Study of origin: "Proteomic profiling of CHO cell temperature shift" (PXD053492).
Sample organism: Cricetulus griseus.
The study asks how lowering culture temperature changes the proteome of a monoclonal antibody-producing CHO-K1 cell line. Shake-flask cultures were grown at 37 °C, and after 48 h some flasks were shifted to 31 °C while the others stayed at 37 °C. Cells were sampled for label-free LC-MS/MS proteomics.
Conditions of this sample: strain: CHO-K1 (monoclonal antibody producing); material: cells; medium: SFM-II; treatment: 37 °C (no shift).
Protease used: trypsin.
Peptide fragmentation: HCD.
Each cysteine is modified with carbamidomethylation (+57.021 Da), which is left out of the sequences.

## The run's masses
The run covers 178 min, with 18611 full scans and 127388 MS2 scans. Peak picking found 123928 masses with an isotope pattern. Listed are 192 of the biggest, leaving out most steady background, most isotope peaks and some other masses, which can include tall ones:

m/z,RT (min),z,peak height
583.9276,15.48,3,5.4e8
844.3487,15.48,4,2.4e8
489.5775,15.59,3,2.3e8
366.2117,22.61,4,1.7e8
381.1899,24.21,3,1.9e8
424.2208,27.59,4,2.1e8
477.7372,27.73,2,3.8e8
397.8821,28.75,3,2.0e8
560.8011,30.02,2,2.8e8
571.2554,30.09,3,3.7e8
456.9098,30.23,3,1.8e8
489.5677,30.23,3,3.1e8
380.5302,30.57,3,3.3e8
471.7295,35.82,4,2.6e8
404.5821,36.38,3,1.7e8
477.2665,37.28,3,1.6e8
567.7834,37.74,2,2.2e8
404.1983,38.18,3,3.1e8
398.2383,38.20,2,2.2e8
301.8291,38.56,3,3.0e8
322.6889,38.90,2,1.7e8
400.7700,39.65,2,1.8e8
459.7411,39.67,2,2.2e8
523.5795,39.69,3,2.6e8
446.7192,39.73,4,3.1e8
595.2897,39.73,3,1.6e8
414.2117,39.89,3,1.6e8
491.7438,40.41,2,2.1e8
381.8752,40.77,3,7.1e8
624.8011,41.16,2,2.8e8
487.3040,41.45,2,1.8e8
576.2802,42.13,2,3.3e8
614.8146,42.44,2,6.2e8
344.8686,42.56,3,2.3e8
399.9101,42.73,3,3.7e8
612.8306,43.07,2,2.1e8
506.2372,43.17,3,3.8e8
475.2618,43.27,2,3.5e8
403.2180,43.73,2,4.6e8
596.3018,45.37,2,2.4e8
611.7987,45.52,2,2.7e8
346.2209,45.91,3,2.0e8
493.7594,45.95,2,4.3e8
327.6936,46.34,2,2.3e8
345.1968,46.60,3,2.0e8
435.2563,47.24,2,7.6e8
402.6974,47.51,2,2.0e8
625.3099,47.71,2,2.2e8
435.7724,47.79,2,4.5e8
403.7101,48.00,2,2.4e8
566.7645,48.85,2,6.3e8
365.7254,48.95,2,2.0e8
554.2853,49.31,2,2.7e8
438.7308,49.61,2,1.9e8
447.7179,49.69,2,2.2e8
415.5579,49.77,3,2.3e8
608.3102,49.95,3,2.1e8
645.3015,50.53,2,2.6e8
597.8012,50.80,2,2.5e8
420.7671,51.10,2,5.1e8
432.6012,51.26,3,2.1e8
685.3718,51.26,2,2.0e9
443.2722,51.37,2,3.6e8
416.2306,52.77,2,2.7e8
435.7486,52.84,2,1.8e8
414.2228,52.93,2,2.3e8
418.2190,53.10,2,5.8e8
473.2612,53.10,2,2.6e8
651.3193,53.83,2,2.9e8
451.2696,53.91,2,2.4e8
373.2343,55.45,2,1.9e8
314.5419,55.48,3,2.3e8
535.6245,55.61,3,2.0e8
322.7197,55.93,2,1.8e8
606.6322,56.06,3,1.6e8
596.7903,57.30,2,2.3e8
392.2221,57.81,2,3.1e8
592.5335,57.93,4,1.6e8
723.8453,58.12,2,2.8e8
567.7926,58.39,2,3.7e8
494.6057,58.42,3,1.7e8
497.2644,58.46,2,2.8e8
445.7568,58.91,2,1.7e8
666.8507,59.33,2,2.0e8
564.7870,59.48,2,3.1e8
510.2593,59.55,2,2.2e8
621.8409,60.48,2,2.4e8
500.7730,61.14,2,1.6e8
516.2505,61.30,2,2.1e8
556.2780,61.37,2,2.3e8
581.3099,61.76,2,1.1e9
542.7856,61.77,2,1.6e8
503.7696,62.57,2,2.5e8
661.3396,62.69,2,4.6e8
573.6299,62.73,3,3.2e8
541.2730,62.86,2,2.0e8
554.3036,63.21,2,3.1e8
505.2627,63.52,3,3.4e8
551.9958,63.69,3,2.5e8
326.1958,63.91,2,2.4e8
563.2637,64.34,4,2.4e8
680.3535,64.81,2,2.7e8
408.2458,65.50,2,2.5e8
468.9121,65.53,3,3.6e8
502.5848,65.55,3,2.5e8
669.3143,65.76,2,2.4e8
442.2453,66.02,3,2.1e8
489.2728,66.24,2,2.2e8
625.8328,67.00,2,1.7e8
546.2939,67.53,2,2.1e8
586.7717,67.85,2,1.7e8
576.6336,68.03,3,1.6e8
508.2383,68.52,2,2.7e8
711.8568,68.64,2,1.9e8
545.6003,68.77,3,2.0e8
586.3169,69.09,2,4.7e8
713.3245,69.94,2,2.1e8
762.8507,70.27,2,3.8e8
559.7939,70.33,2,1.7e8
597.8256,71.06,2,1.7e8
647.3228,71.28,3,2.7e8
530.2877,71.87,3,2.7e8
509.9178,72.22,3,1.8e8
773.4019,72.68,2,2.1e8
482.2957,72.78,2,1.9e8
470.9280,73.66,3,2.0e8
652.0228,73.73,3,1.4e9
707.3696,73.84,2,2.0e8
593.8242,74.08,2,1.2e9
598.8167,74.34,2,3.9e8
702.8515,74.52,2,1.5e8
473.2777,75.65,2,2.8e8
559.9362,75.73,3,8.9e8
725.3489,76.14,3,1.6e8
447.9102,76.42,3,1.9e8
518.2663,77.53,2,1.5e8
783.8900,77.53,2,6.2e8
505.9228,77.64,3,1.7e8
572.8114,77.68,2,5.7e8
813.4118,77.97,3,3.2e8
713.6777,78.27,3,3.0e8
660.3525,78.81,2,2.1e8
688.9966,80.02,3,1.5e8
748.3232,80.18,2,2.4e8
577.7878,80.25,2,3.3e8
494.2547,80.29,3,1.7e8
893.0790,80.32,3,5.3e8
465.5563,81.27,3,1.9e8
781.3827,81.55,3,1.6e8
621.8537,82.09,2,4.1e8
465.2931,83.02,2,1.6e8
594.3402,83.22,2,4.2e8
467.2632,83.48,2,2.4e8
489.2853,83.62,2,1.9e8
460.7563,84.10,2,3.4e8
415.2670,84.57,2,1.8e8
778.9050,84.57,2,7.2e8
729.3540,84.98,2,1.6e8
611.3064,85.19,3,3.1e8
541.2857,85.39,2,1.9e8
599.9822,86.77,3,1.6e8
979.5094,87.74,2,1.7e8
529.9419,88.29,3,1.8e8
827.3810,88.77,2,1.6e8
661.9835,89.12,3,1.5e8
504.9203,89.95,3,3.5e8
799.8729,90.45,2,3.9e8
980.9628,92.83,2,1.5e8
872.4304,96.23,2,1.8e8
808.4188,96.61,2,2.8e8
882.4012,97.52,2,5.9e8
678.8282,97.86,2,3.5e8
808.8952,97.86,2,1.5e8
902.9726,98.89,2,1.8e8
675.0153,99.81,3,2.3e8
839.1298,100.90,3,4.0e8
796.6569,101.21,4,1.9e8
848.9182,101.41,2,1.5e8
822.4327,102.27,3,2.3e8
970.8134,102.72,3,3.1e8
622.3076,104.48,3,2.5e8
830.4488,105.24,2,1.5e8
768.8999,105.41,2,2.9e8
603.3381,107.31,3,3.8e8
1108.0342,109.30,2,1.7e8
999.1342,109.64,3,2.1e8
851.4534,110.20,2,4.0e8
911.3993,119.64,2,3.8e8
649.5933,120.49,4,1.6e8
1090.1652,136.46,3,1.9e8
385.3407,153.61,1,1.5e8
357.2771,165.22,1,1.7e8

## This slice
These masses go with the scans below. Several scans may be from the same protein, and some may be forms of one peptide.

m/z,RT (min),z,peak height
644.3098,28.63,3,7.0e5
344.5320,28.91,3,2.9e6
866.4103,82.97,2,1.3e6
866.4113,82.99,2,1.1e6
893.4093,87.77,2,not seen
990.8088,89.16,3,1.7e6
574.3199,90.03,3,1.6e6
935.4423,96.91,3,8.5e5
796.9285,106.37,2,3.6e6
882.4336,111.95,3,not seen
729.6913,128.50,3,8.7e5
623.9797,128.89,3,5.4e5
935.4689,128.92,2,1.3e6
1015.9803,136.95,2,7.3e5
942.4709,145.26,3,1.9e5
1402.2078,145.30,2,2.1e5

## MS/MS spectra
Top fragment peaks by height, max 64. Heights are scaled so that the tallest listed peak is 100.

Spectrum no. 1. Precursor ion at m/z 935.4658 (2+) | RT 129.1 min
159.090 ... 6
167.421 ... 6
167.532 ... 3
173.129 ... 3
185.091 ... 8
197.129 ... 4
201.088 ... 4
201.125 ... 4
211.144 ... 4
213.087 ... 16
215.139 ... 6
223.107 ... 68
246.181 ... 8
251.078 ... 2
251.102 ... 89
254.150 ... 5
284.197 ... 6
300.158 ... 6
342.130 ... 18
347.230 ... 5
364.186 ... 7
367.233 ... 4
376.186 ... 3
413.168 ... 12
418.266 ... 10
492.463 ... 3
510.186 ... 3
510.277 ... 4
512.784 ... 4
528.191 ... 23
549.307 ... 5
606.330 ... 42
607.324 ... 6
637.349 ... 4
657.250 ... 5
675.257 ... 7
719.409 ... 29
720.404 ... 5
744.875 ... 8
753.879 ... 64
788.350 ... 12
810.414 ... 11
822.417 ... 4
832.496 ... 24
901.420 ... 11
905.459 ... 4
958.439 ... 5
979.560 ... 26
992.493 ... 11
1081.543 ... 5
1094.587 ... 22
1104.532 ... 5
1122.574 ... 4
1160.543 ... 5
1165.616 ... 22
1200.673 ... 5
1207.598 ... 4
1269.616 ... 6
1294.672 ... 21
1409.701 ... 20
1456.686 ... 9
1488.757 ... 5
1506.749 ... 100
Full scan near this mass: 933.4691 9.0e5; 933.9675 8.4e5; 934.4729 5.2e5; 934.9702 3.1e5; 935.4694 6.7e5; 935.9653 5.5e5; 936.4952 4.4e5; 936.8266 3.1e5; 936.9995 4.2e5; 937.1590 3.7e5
Peak assignments: 246.181 = y2; 347.230 = y3; 418.266 = y4; 549.307 = y5; 606.330 = y6; 719.409 = y7; 832.496 = y8; 979.560 = y9; 1094.587 = y10; 1165.616 = y11; 1294.672 = y12; 1409.701 = y13; 1506.749 = y14; 753.879 = y14 2+; 810.414 = y15 2+; 251.102 = b2; 364.186 = b3; 1488.757 = y14-H2O; 744.875 = y14-H2O 2+; 223.107 = a2; 173.129 = internal-TV-CO; 185.091 = internal-PD-CO; 201.088 = internal-EA; 201.125 = internal-TV; 211.144 = internal-IP; 213.087 = internal-PD; 284.197 = internal-LLG; 342.130 = internal-PDE; 376.186 = internal-DFL; 413.168 = internal-PDEA; 528.191 = internal-PDEAD; 675.257 = internal-PDEADF
Proposed peptide: SYIPDEADFLLGMATVK
Estimated probability: 99%
Protein: Caspase-8 (Casp8, B2CMK5)

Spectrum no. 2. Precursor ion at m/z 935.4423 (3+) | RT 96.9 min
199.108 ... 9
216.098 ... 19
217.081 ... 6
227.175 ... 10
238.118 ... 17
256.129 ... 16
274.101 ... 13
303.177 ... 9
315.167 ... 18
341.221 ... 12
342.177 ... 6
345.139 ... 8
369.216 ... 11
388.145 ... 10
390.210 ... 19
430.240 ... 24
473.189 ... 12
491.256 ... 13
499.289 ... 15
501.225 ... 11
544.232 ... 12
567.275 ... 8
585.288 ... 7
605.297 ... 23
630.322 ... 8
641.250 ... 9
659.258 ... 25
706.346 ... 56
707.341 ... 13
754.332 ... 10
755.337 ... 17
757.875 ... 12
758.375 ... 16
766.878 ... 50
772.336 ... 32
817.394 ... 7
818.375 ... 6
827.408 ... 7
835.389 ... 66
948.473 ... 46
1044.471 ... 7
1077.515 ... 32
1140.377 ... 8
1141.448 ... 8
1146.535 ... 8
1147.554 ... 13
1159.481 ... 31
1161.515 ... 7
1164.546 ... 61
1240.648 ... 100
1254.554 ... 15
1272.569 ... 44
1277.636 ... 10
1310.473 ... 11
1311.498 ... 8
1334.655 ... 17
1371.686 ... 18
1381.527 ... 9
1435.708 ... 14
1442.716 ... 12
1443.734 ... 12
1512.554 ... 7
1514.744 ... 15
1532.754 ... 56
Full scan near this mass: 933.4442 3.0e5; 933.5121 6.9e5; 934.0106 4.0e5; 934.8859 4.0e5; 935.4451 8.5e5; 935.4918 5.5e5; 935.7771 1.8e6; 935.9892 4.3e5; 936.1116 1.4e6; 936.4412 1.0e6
Peak assignments: 303.177 = y2; 390.210 = y3; 491.256 = y4; 605.297 = y5; 706.346 = y6; 835.389 = y7; 948.473 = y8; 1077.515 = y9; 1164.546 = y10; 1277.636 = y11; 1334.655 = y12; 1435.708 = y13; 1532.754 = y14; 766.878 = y14 2+; 274.101 = b3; 345.139 = b4; 544.232 = b6; 659.258 = b7; 772.336 = b8; 1044.471 = b11; 1159.481 = b12; 1272.569 = b13; 1146.535 = y10-H2O; 630.322 = y11-H2O 2+; 1514.744 = y14-H2O; 757.875 = y14-H2O 2+; 758.375 = y14-NH3 2+; 641.250 = b7-H2O; 754.332 = b8-H2O; 1254.554 = b13-H2O; 199.108 = internal-PT; 217.081 = internal-SE; 238.118 = internal-PTG-H2O; 256.129 = internal-PTG; 388.145 = internal-GSQD; 585.288 = internal-PTGLSE
Proposed peptide: TGDAQADIGSQDLPTGLSELETNTSQR
Estimated probability: 99%
Protein: Protein phosphatase 1F (Ppm1f, G3HFY1)
Probable co-eluting peptide: SQVLAMPEEITAAVPASR (2+, m/z 935.49): 216.098 = b2; 315.167 = b3; 430.240 = y4; 499.289 = b5; 1240.648 = y12; 1371.686 = y13

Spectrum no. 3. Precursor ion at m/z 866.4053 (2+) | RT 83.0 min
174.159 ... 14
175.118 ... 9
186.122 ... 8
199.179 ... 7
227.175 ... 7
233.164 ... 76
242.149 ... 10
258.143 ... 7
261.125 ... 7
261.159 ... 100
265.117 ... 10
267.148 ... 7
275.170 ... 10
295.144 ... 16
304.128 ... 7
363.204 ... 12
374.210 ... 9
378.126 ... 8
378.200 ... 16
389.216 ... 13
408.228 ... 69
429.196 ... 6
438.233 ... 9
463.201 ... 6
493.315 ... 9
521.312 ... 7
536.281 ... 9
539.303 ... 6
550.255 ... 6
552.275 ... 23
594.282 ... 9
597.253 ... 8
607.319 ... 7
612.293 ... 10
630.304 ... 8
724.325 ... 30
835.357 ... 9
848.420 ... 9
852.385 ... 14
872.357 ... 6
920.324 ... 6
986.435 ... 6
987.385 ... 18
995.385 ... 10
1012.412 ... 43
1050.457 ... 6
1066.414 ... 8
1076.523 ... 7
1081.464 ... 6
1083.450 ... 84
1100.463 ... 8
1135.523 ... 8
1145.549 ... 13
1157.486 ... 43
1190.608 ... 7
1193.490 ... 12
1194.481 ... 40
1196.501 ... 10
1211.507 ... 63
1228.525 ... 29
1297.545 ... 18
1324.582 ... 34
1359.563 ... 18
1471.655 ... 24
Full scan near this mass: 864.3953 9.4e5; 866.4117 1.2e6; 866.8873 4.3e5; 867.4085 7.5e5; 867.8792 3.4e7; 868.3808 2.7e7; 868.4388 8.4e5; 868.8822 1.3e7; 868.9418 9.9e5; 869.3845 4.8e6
Peak assignments: 275.170 = y2; 438.233 = y3; 552.275 = y4; 724.325 = y6; 852.385 = y7; 1012.412 = y8; 1083.450 = y9; 1211.507 = y10; 1324.582 = y11; 1471.655 = y12; 261.159 = b2; 408.228 = b3; 521.312 = b4; 258.143 = y2-NH3; 835.357 = y7-NH3; 995.385 = y8-NH3; 1066.414 = y9-NH3; 1193.490 = y10-H2O; 1194.481 = y10-NH3; 597.253 = y10-H2O 2+; 233.164 = a2; 493.315 = a4; 242.149 = internal-IQ; 267.148 = internal-FF-CO; 295.144 = internal-FF; 389.216 = internal-FIQ; 536.281 = internal-FFIQ
Proposed peptide: IFFIQACQGDNYQK
Estimated probability: 99%
Protein: Caspase-8 (Casp8, B2CMK5)

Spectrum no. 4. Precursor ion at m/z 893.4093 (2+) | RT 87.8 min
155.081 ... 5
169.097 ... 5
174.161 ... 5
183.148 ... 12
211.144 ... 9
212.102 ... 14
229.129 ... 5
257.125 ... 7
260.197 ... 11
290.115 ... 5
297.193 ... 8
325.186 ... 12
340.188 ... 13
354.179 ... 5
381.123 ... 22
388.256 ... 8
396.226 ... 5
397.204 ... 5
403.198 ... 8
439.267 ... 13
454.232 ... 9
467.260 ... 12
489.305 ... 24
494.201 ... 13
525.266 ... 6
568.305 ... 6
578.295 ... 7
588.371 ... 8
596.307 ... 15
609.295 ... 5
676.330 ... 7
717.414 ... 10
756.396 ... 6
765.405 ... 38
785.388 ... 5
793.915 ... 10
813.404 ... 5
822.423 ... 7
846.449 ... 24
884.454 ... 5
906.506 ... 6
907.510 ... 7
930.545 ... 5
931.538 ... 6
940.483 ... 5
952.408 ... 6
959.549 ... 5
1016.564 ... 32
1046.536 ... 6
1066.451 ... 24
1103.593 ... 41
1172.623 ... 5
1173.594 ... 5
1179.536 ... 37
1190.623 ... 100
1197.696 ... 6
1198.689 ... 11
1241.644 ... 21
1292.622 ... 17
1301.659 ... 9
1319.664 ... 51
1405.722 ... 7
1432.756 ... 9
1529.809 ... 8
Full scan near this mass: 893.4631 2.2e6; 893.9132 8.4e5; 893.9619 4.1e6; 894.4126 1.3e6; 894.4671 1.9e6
Peak assignments: 609.295 = y5; 952.408 = y8; 1066.451 = y9; 1179.536 = y10; 1292.622 = y11; 1405.722 = y12; 381.123 = b3; 494.201 = b4; 229.129 = y2-NH3
Proposed peptide: GYCLIINNNDFSEAR
Estimated probability: 90%
Protein: Caspase-8 (Casp8, B2CMK5)
Probable co-eluting peptide: AAGGPLESSGIEEVTQLK (2+, m/z 893.47): 257.125 = b4; 260.197 = y2; 354.179 = b5; 388.256 = y3; 467.260 = b6; 489.305 = y4; 588.371 = y5; 717.414 = y6; 846.449 = y7; 1016.564 = y9; 1103.593 = y10; 1190.623 = y11; 1319.664 = y12; 1432.756 = y13; 1529.809 = y14

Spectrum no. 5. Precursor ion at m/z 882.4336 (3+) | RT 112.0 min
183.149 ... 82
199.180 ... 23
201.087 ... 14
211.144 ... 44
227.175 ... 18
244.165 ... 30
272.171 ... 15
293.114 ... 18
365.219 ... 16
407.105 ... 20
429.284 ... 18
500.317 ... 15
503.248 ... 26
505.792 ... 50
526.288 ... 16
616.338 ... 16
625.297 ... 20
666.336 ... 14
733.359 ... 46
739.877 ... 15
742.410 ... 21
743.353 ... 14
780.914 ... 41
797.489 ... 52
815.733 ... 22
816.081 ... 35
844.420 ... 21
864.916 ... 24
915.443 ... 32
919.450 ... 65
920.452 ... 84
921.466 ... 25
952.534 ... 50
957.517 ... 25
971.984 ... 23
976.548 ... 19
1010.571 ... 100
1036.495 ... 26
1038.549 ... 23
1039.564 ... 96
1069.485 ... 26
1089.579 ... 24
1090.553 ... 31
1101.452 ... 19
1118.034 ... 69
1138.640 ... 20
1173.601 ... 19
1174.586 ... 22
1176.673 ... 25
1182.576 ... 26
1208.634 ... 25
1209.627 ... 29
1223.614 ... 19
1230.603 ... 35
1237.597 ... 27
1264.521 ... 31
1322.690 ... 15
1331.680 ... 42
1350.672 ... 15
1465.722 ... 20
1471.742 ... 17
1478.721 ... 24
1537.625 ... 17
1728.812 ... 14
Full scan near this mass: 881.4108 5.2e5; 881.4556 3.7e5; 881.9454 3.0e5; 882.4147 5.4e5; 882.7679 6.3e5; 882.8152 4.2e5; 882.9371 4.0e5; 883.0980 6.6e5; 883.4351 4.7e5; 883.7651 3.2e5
Peak assignments: 244.165 = y2; 429.284 = y4; 500.317 = y5; 797.489 = y8; 957.517 = y9; 1173.601 = y11; 1230.603 = y12; 1331.680 = y13; 666.336 = y13 2+; 1478.721 = y14; 739.877 = y14 2+; 1728.812 = y16; 864.916 = y16 2+; 915.443 = y17 2+; 971.984 = y18 2+; 1036.495 = y19 2+; 1118.034 = y20 2+; 1174.586 = y21 2+; 815.733 = y22 3+; 201.087 = b2; 503.248 = internal-PIYE
Proposed peptide: EAPIYELTSYFTGSECPSLAGKPK
Estimated probability: 99%
Protein: Caspase-8 (Casp8, B2CMK5)

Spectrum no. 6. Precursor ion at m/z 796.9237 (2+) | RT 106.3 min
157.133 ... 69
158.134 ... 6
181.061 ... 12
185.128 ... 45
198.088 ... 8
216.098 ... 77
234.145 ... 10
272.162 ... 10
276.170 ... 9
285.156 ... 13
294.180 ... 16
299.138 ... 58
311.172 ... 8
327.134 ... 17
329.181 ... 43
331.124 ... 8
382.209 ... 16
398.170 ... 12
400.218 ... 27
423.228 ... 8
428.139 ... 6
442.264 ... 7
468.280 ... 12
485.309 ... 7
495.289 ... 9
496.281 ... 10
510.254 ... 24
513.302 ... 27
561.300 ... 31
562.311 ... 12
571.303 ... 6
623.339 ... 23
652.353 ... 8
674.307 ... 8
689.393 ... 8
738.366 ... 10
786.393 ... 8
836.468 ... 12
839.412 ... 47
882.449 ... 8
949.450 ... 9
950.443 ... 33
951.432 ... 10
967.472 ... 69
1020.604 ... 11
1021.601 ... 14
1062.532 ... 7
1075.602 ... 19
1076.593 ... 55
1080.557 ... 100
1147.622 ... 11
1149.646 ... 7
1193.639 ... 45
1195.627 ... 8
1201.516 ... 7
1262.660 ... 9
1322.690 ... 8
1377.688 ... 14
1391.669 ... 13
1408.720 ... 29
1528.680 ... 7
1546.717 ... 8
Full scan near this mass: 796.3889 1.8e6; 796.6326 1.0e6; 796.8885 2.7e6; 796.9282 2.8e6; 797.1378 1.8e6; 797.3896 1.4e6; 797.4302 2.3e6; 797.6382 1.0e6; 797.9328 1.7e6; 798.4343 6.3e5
Peak assignments: 294.180 = y2; 423.228 = y3; 510.254 = y4; 623.339 = y5; 738.366 = y6; 839.412 = y7; 967.472 = y8; 1080.557 = y9; 1193.639 = y10; 1408.720 = y12; 185.128 = b2; 272.162 = b3; 400.218 = b4; 513.302 = b5; 276.170 = y2-H2O; 950.443 = y8-NH3; 652.353 = y11-H2O 2+; 382.209 = b4-H2O; 495.289 = b5-H2O; 157.133 = a2; 485.309 = a5; 198.088 = internal-SQ-H2O; 216.098 = internal-SQ; 311.172 = internal-ISQ-H2O; 329.181 = internal-ISQ; 442.264 = internal-ISQL; 158.134 = a2 M+1
Proposed peptide: AISQLLQTDLSEFK
Estimated probability: 99%
Protein: Protein phosphatase 1F (Ppm1f, G3HFY1)

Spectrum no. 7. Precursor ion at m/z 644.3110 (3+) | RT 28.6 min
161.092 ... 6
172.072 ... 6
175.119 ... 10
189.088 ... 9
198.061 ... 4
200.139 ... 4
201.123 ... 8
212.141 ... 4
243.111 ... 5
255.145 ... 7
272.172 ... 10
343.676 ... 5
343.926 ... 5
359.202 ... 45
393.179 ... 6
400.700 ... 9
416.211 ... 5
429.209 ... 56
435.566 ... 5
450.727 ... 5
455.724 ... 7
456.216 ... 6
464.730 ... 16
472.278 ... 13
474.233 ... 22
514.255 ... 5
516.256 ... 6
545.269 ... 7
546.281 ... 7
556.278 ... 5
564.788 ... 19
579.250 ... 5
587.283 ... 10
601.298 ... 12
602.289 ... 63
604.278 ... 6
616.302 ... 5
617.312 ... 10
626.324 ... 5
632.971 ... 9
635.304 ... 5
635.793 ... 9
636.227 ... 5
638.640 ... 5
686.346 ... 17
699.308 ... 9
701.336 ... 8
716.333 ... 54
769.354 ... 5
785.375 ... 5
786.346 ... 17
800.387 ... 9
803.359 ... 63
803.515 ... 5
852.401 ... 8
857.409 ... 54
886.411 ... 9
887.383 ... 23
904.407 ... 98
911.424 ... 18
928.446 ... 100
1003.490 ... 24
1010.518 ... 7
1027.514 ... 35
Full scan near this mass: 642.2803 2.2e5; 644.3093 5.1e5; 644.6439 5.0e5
Peak assignments: 175.119 = y1; 272.172 = y2; 359.202 = y3; 474.233 = y4; 545.269 = y5; 602.289 = y6; 716.333 = y7; 803.359 = y8; 904.407 = y9; 1003.490 = y10; 701.336 = y15 2+; 416.211 = b4; 587.283 = b6; 686.346 = b7; 343.676 = b7 2+; 800.387 = b8; 400.700 = b8 2+; 857.409 = b9; 429.209 = b9 2+; 928.446 = b10; 464.730 = b10 2+; 1027.514 = b11; 514.255 = b11 2+; 564.788 = b12 2+; 255.145 = y2-NH3; 456.216 = y4-H2O; 699.308 = y7-NH3; 786.346 = y8-NH3; 393.179 = y8-H2O 2+; 886.411 = y9-H2O; 887.383 = y9-NH3; 911.424 = b10-NH3; 455.724 = b10-H2O 2+; 556.278 = b12-NH3 2+; 638.640 = precursor-NH3 3+; 161.092 = internal-TS-CO; 172.072 = internal-NG; 189.088 = internal-TS; 201.123 = internal-VT; 243.111 = internal-NGA
Proposed peptide: KGTENGVNGAVTSNGADSPR
Estimated probability: 99%
Protein: Translocating chain-associated membrane protein (Tram1, A0A8C2LZF8)

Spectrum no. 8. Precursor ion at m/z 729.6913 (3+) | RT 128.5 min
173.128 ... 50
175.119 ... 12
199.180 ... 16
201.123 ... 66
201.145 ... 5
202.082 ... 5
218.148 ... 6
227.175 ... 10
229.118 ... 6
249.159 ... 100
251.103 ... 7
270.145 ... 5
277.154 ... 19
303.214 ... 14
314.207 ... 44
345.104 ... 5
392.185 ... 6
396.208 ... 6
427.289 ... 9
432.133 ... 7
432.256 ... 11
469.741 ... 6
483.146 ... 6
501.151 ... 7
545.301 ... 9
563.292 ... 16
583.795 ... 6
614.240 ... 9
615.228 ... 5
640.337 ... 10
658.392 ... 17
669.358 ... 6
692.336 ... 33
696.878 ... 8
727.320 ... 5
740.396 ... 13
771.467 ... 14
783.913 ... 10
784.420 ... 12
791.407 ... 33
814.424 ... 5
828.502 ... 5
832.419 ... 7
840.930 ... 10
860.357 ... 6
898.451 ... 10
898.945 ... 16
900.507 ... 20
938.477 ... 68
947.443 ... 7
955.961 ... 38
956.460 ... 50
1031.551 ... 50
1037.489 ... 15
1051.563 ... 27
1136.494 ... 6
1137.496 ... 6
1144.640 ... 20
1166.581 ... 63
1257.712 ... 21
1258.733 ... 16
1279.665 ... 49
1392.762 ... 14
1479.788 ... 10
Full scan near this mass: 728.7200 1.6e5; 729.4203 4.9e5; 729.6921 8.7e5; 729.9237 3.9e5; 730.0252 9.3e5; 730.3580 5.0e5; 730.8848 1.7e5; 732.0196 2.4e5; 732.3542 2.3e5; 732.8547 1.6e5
Peak assignments: 175.119 = y1; 303.214 = y2; 432.256 = y3; 563.292 = y4; 692.336 = y5; 791.407 = y6; 396.208 = y6 2+; 938.477 = y7; 469.741 = y7 2+; 1051.563 = y8; 1166.581 = y9; 583.795 = y9 2+; 1279.665 = y10; 640.337 = y10 2+; 1392.762 = y11; 696.878 = y11 2+; 1479.788 = y12; 740.396 = y12 2+; 783.913 = y13 2+; 840.930 = y14 2+; 898.451 = y15 2+; 955.961 = y16 2+; 1037.489 = y17 2+; 277.154 = b2; 392.185 = b3; 1136.494 = b10; 832.419 = y14-NH3 2+; 947.443 = y16-NH3 2+; 249.159 = a2; 199.180 = internal-LL-CO; 202.082 = internal-NS; 227.175 = internal-LL; 229.118 = internal-LD; 345.104 = internal-DDN; 432.133 = internal-DDNS; 784.420 = y13 2+ M+1; 898.945 = y15 2+ M+1; 956.460 = y16 2+ M+1; 1137.496 = b10 M+1
Proposed peptide: LYDDNSSLLDIFVEMEKR
Estimated probability: 99%
Protein: Caspase-8 (Casp8, B2CMK5)
Probable co-eluting peptide: TVLIMELINNVAK (2+, m/z 729.42): 201.123 = b2; 218.148 = y2; 314.207 = b3; 427.289 = b4; 545.301 = y5; 658.392 = y6; 771.467 = y7; 1031.551 = y9; 1144.640 = y10

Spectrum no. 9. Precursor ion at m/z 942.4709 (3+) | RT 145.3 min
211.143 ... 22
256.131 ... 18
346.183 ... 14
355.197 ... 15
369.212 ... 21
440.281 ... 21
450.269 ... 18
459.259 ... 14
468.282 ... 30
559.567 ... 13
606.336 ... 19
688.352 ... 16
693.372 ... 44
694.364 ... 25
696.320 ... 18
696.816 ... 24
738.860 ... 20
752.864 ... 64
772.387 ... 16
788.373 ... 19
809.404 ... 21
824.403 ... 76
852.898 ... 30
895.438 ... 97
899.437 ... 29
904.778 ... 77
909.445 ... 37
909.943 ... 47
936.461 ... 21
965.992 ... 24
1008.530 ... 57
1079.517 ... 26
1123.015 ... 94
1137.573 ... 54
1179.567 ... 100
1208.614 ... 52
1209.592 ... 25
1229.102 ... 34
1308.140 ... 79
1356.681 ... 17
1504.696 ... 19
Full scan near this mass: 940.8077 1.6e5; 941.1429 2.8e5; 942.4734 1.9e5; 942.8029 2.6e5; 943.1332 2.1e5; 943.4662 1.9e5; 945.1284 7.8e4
Peak assignments: 346.183 = y3; 459.259 = y4; 606.336 = y5; 693.372 = y6; 824.403 = y7; 895.438 = y8; 1008.530 = y9; 1137.573 = y10; 1208.614 = y11; 772.387 = y14 2+; 1079.517 = y19 2+; 1123.015 = y20 2+; 1179.567 = y21 2+; 1229.102 = y22 2+; 1308.140 = y24 2+; 1356.681 = y25 2+; 904.778 = y25 3+; 211.143 = b2; 369.212 = b4; 468.282 = b5; 1504.696 = b14; 450.269 = b5-H2O; 936.461 = precursor-H2O 3+; 256.131 = internal-PGT; 355.197 = internal-PGTV
Proposed peptide: IPGTVLSQEEVEAELAELAMSFLGNR with a sodium ion in place of a proton (+21.982 Da) (unlocalised)
Estimated probability: 90%
Protein: Protein phosphatase 1F (Ppm1f, G3HFY1)

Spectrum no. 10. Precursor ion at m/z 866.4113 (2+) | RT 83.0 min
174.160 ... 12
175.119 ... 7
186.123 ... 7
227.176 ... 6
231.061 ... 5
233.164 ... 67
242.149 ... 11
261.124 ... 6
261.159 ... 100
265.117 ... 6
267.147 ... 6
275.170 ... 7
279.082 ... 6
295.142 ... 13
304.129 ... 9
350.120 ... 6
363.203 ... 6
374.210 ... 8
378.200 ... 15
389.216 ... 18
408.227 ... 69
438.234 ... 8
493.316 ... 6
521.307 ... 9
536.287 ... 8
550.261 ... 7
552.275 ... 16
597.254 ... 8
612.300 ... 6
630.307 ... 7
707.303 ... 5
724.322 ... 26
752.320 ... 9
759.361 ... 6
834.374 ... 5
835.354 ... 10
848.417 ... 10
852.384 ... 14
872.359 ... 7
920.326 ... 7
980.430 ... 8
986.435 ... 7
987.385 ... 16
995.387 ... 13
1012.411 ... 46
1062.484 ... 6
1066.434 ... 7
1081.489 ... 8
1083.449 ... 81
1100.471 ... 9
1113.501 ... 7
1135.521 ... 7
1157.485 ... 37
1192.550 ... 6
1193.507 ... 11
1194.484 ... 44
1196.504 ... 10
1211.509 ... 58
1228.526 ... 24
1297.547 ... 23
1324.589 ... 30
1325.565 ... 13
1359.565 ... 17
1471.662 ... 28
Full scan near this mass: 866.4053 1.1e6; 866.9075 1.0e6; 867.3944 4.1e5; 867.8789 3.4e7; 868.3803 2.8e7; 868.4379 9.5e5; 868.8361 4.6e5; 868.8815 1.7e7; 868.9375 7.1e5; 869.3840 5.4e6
The same precursor as scan 3 and at about the same time. Shared peaks include scan 3's y4, y6, y7, y8, y9, y10, y11 and y12.
Peak assignments: 275.170 = y2; 438.234 = y3; 552.275 = y4; 724.322 = y6; 852.384 = y7; 1012.411 = y8; 1083.449 = y9; 1211.509 = y10; 1324.589 = y11; 1471.662 = y12; 261.159 = b2; 408.227 = b3; 521.307 = b4; 707.303 = y6-NH3; 834.374 = y7-H2O; 835.354 = y7-NH3; 995.387 = y8-NH3; 1066.434 = y9-NH3; 1193.507 = y10-H2O; 1194.484 = y10-NH3; 597.254 = y10-H2O 2+; 233.164 = a2; 493.316 = a4; 242.149 = internal-IQ; 267.147 = internal-FF-CO; 295.142 = internal-FF; 389.216 = internal-FIQ; 536.287 = internal-FFIQ
Proposed peptide: IFFIQACQGDNYQK
Estimated probability: 99%
Protein: Caspase-8 (Casp8, B2CMK5)

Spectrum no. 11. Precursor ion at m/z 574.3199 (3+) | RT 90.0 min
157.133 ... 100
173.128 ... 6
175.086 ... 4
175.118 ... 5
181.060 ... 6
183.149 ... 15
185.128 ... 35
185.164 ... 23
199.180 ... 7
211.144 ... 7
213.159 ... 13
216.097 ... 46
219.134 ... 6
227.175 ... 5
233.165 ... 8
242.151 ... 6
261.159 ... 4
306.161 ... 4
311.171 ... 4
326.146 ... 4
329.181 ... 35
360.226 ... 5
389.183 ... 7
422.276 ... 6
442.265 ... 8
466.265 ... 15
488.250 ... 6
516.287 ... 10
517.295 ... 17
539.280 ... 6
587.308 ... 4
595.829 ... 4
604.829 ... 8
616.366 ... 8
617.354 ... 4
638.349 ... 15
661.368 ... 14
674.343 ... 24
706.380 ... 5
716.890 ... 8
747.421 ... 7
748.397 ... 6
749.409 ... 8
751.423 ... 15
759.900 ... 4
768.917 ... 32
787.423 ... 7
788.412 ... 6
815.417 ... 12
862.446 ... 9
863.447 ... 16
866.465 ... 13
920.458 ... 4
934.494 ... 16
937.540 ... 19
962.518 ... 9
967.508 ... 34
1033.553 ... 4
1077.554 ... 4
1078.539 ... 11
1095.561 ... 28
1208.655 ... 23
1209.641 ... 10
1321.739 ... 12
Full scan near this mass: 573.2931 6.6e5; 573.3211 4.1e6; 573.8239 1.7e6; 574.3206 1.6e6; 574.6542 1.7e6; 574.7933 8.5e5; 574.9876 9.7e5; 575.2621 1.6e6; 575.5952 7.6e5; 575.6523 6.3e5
Against scan 6, this peptide measures about 128.11 Da heavier. Shared peaks include scan 6's b2. Shifted by that mass: that scan's y2 to 422.276 (y3 here), y4 to 638.349 (y5 here), y6 to 866.465 (y7 here), y7 to 967.508 (y8 here), y8 to 1095.561 (y9 here).
Peak assignments: 422.276 = y3; 638.349 = y5; 751.423 = y6; 866.465 = y7; 967.508 = y8; 1095.561 = y9; 1208.655 = y10; 604.829 = y10 2+; 1321.739 = y11; 661.368 = y11 2+; 768.917 = y13 2+; 185.128 = b2; 311.171 = y5-NH3 2+; 1077.554 = y9-H2O; 1078.539 = y9-NH3; 539.280 = y9-H2O 2+; 595.829 = y10-H2O 2+; 716.890 = y12-NH3 2+; 759.900 = y13-H2O 2+; 157.133 = a2; 199.180 = internal-LL-CO; 216.097 = internal-SQ; 227.175 = internal-LL; 242.151 = internal-QL; 329.181 = internal-ISQ; 442.265 = internal-ISQL
Proposed peptide: AISQLLQTDLSEFKK
Estimated probability: 99%
Protein: Protein phosphatase 1F (Ppm1f, G3HFY1)

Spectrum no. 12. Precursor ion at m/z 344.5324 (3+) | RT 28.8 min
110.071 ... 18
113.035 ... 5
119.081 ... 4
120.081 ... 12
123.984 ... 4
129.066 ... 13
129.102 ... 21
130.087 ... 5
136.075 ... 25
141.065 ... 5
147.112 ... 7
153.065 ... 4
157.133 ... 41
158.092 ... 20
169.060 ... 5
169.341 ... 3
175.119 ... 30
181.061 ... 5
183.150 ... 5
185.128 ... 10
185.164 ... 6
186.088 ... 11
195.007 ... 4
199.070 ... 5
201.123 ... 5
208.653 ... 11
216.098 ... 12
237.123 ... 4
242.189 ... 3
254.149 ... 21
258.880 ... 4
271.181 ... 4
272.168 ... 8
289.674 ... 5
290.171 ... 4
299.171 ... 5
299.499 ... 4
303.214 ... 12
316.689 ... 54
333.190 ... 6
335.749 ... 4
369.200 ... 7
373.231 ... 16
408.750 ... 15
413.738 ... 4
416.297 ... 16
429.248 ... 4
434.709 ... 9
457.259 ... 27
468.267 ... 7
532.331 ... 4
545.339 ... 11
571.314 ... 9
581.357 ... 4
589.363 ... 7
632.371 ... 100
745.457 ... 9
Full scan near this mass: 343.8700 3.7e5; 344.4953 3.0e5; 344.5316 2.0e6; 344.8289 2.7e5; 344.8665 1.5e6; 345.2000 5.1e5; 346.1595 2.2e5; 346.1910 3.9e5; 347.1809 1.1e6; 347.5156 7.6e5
Peak assignments: 175.119 = y1; 303.214 = y2; 416.297 = y3; 208.653 = y3 2+; 545.339 = y4; 632.371 = y5; 316.689 = y5 2+; 745.457 = y6; 373.231 = y6 2+; 408.750 = y7 2+; 216.098 = b2; 158.092 = y1-NH3; 457.259 = y8-NH3 2+; 199.070 = b2-NH3; 157.133 = internal-AI-CO; 185.128 = internal-AI; 186.088 = internal-NA; 201.123 = internal-IS; 299.171 = internal-NAI
Proposed peptide: TNAISEIKR
Estimated probability: 99%
Protein: Drebrin-like protein (Dbnl, G3HM98)

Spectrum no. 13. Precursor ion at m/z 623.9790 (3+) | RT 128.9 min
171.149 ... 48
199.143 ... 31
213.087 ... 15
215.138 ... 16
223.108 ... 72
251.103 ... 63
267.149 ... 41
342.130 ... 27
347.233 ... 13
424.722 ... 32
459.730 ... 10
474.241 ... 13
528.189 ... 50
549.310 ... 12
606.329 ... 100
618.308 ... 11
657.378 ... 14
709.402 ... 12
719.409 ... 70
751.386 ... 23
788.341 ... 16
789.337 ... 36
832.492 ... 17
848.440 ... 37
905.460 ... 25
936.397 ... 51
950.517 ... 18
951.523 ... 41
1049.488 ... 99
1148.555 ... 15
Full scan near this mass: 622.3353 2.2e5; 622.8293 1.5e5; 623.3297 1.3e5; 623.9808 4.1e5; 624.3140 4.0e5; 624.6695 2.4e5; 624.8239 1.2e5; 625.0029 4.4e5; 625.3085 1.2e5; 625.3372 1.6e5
The same neutral mass as scan 1, at another charge and at about the same time. Shared peaks include scan 1's b2, y3, y5, y6, y7 and y8.
Peak assignments: 347.233 = y3; 549.310 = y5; 606.329 = y6; 719.409 = y7; 832.492 = y8; 251.103 = b2; 223.108 = a2; 618.308 = precursor-NH3 3+; 342.130 = internal-PDE
Proposed peptide: SYIPDEADFLLGMATVK
Estimated probability: 90%
Protein: Caspase-8 (Casp8, B2CMK5)

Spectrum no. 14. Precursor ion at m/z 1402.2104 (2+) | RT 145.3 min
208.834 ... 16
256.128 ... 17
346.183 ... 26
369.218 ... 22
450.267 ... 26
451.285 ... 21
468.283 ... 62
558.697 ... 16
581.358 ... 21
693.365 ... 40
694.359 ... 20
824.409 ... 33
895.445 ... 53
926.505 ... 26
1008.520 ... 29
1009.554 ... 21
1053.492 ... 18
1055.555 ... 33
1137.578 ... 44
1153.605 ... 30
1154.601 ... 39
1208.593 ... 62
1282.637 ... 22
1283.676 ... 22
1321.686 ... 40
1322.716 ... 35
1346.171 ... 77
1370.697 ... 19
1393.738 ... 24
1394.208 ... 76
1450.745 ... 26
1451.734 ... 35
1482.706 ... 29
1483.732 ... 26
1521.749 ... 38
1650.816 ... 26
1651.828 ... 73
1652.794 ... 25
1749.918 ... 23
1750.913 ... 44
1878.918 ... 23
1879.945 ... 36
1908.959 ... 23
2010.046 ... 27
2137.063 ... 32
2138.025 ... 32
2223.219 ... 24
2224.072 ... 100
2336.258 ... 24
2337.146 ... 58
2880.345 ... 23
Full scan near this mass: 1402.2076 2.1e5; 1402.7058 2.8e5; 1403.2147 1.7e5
Against scan 9, this peptide measures about 21.98 Da lighter. Recurring here: that scan's b5, y3, y6, y7, y8, y9, y10 and y11. Shifted by that mass: scan 9's b14 to 1482.706.
Peak assignments: 346.183 = y3; 693.365 = y6; 824.409 = y7; 895.445 = y8; 1008.520 = y9; 1137.578 = y10; 1208.593 = y11; 1321.686 = y12; 1450.745 = y13; 1521.749 = y14; 1650.816 = y15; 1749.918 = y16; 1878.918 = y17; 369.218 = b4; 468.283 = b5; 581.358 = b6; 1153.605 = b11; 1282.637 = b12; 1482.706 = b14; 1908.959 = b18; 450.267 = b5-H2O; 256.128 = internal-PGT; 1154.601 = b11 M+1; 1750.913 = y16 M+1
Proposed peptide: IPGTVLSQEEVEAELAELAMSFLGNR
Estimated probability: 99%
Protein: Protein phosphatase 1F (Ppm1f, G3HFY1)

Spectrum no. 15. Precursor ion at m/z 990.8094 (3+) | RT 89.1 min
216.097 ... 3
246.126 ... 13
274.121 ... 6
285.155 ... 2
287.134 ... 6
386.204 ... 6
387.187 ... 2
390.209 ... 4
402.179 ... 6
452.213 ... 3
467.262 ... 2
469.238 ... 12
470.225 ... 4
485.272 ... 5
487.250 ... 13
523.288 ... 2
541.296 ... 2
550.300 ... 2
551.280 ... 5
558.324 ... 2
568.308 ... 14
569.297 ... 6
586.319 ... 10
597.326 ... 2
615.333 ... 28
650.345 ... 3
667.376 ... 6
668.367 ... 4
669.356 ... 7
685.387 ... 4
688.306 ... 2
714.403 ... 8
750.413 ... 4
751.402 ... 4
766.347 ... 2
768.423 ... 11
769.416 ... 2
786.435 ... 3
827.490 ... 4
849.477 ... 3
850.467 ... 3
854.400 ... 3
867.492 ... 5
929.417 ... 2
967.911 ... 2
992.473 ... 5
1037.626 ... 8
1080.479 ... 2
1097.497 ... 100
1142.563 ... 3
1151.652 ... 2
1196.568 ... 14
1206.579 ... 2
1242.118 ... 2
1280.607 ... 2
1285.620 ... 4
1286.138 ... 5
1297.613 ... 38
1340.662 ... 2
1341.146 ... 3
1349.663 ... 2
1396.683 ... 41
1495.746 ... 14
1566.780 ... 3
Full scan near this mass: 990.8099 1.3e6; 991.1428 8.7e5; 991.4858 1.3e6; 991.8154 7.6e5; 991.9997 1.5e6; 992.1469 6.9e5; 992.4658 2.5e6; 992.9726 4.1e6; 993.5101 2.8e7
Peak assignments: 615.333 = y5; 714.403 = y6; 827.490 = y7; 1037.626 = y9; 1151.652 = y10; 274.121 = b2; 402.179 = b3; 688.306 = b6; 387.187 = y3-H2O; 597.326 = y5-H2O; 1396.683 = y25-H2O 2+; 246.126 = a2; 287.134 = internal-QSA; 386.204 = internal-SAQV
Proposed peptide: CLQSAQVDDTKEEEGENPLLVPLEEK
Estimated probability: 90%
Protein: pre-rRNA processing protein FTSJ3 (Ftsj3, G3HCU9)
Probable co-eluting peptide: TVTNAVVTVPAYFNDSQR (2+, m/z 991.50): 390.209 = y3; 487.250 = b5; 586.319 = b6; 685.387 = b7; 766.347 = y6; 786.435 = b8; 1097.497 = y9; 1196.568 = y10; 1297.613 = y11; 1495.746 = y13; 1566.780 = y14

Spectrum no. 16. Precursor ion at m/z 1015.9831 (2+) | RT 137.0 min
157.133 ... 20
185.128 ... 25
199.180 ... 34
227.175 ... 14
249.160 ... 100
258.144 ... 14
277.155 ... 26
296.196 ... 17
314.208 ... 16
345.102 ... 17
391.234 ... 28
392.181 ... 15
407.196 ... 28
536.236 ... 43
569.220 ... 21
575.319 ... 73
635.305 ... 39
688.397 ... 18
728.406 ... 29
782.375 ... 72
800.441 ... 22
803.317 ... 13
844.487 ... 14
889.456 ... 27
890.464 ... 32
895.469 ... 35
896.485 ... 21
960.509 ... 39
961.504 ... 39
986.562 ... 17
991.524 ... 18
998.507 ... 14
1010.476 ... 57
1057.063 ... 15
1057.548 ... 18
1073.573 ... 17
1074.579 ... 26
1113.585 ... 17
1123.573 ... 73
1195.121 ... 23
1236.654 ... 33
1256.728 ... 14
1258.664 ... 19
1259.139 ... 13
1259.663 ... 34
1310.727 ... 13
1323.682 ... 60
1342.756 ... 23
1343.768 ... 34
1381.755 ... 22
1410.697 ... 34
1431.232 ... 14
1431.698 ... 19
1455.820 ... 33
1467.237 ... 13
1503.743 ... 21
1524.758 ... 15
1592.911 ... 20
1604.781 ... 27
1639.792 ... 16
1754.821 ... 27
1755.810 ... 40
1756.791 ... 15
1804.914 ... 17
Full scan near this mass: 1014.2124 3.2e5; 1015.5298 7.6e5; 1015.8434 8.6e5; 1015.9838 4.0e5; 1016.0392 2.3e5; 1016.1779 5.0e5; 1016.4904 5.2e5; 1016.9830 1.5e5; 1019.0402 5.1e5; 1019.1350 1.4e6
Against scan 8, this peptide measures about 156.10 Da lighter. Shared peaks include that scan's b2 and b3. Moved by the same mass: that scan's y4 to 407.196 (y3 here), y5 to 536.236 (y4 here), y6 to 635.305 (y5 here), y7 to 782.375 (y6 here), y8 to 895.469 (y7 here).
Peak assignments: 407.196 = y3; 536.236 = y4; 635.305 = y5; 782.375 = y6; 895.469 = y7; 1010.476 = y8; 1123.573 = y9; 1236.654 = y10; 1323.682 = y11; 1410.697 = y12; 1524.758 = y13; 1639.792 = y14; 1754.821 = y15; 277.155 = b2; 392.181 = b3; 1755.810 = b15; 258.144 = y2-H2O; 249.160 = a2; 199.180 = internal-LL-CO; 227.175 = internal-LL; 296.196 = internal-SLL-H2O; 314.208 = internal-SLL; 345.102 = internal-DDN
Proposed peptide: LYDDNSSLLDIFVEMEK
Estimated probability: 99%
Protein: Caspase-8 (Casp8, B2CMK5)
Probable co-eluting peptide: IADDNGAYLMADMAHISGLVAAGVIPSPFK (3+, m/z 1015.51): 185.128 = b2; 391.234 = y3; 575.319 = y5; 688.397 = y6; 844.487 = y8; 986.562 = y10; 1592.911 = y16

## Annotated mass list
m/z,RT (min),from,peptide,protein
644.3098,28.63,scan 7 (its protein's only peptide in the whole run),KGTENGVNGAVTSNGADSPR,Tram1 (rests on one peptide)
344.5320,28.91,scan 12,TNAISEIKR,Dbnl
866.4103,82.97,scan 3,IFFIQACQGDNYQK,Casp8
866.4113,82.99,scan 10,IFFIQACQGDNYQK,Casp8
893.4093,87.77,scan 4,GYCLIINNNDFSEAR,Casp8
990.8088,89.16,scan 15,CLQSAQVDDTKEEEGENPLLVPLEEK,Ftsj3
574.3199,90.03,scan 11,AISQLLQTDLSEFKK,Ppm1f
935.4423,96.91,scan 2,TGDAQADIGSQDLPTGLSELETNTSQR,Ppm1f
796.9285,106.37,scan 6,AISQLLQTDLSEFK,Ppm1f
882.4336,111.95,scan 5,EAPIYELTSYFTGSECPSLAGKPK,Casp8
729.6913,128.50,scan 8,LYDDNSSLLDIFVEMEKR,Casp8
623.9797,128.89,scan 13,SYIPDEADFLLGMATVK,Casp8
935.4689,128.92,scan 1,SYIPDEADFLLGMATVK,Casp8
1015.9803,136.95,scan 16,LYDDNSSLLDIFVEMEK,Casp8
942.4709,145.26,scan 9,IPGTVLSQEEVEAELAELAMSFLGNR + a sodium ion in place of a proton (+21.982 Da) (site open),Ppm1f
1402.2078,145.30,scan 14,IPGTVLSQEEVEAELAELAMSFLGNR,Ppm1f

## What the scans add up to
- Scans 1, 3, 4, 5, 8, 10, 13 and 16: 6 peptides of Caspase-8 (Casp8, B2CMK5). These scans cover residues 133-150, 237-251, 333-370 and 393-409 of its 481 residues.
- Scans 2, 6, 9, 11 and 14: 4 peptides of Protein phosphatase 1F (Ppm1f, G3HFY1). These scans cover residues 43-68, 82-96 and 421-447 of its 448 residues.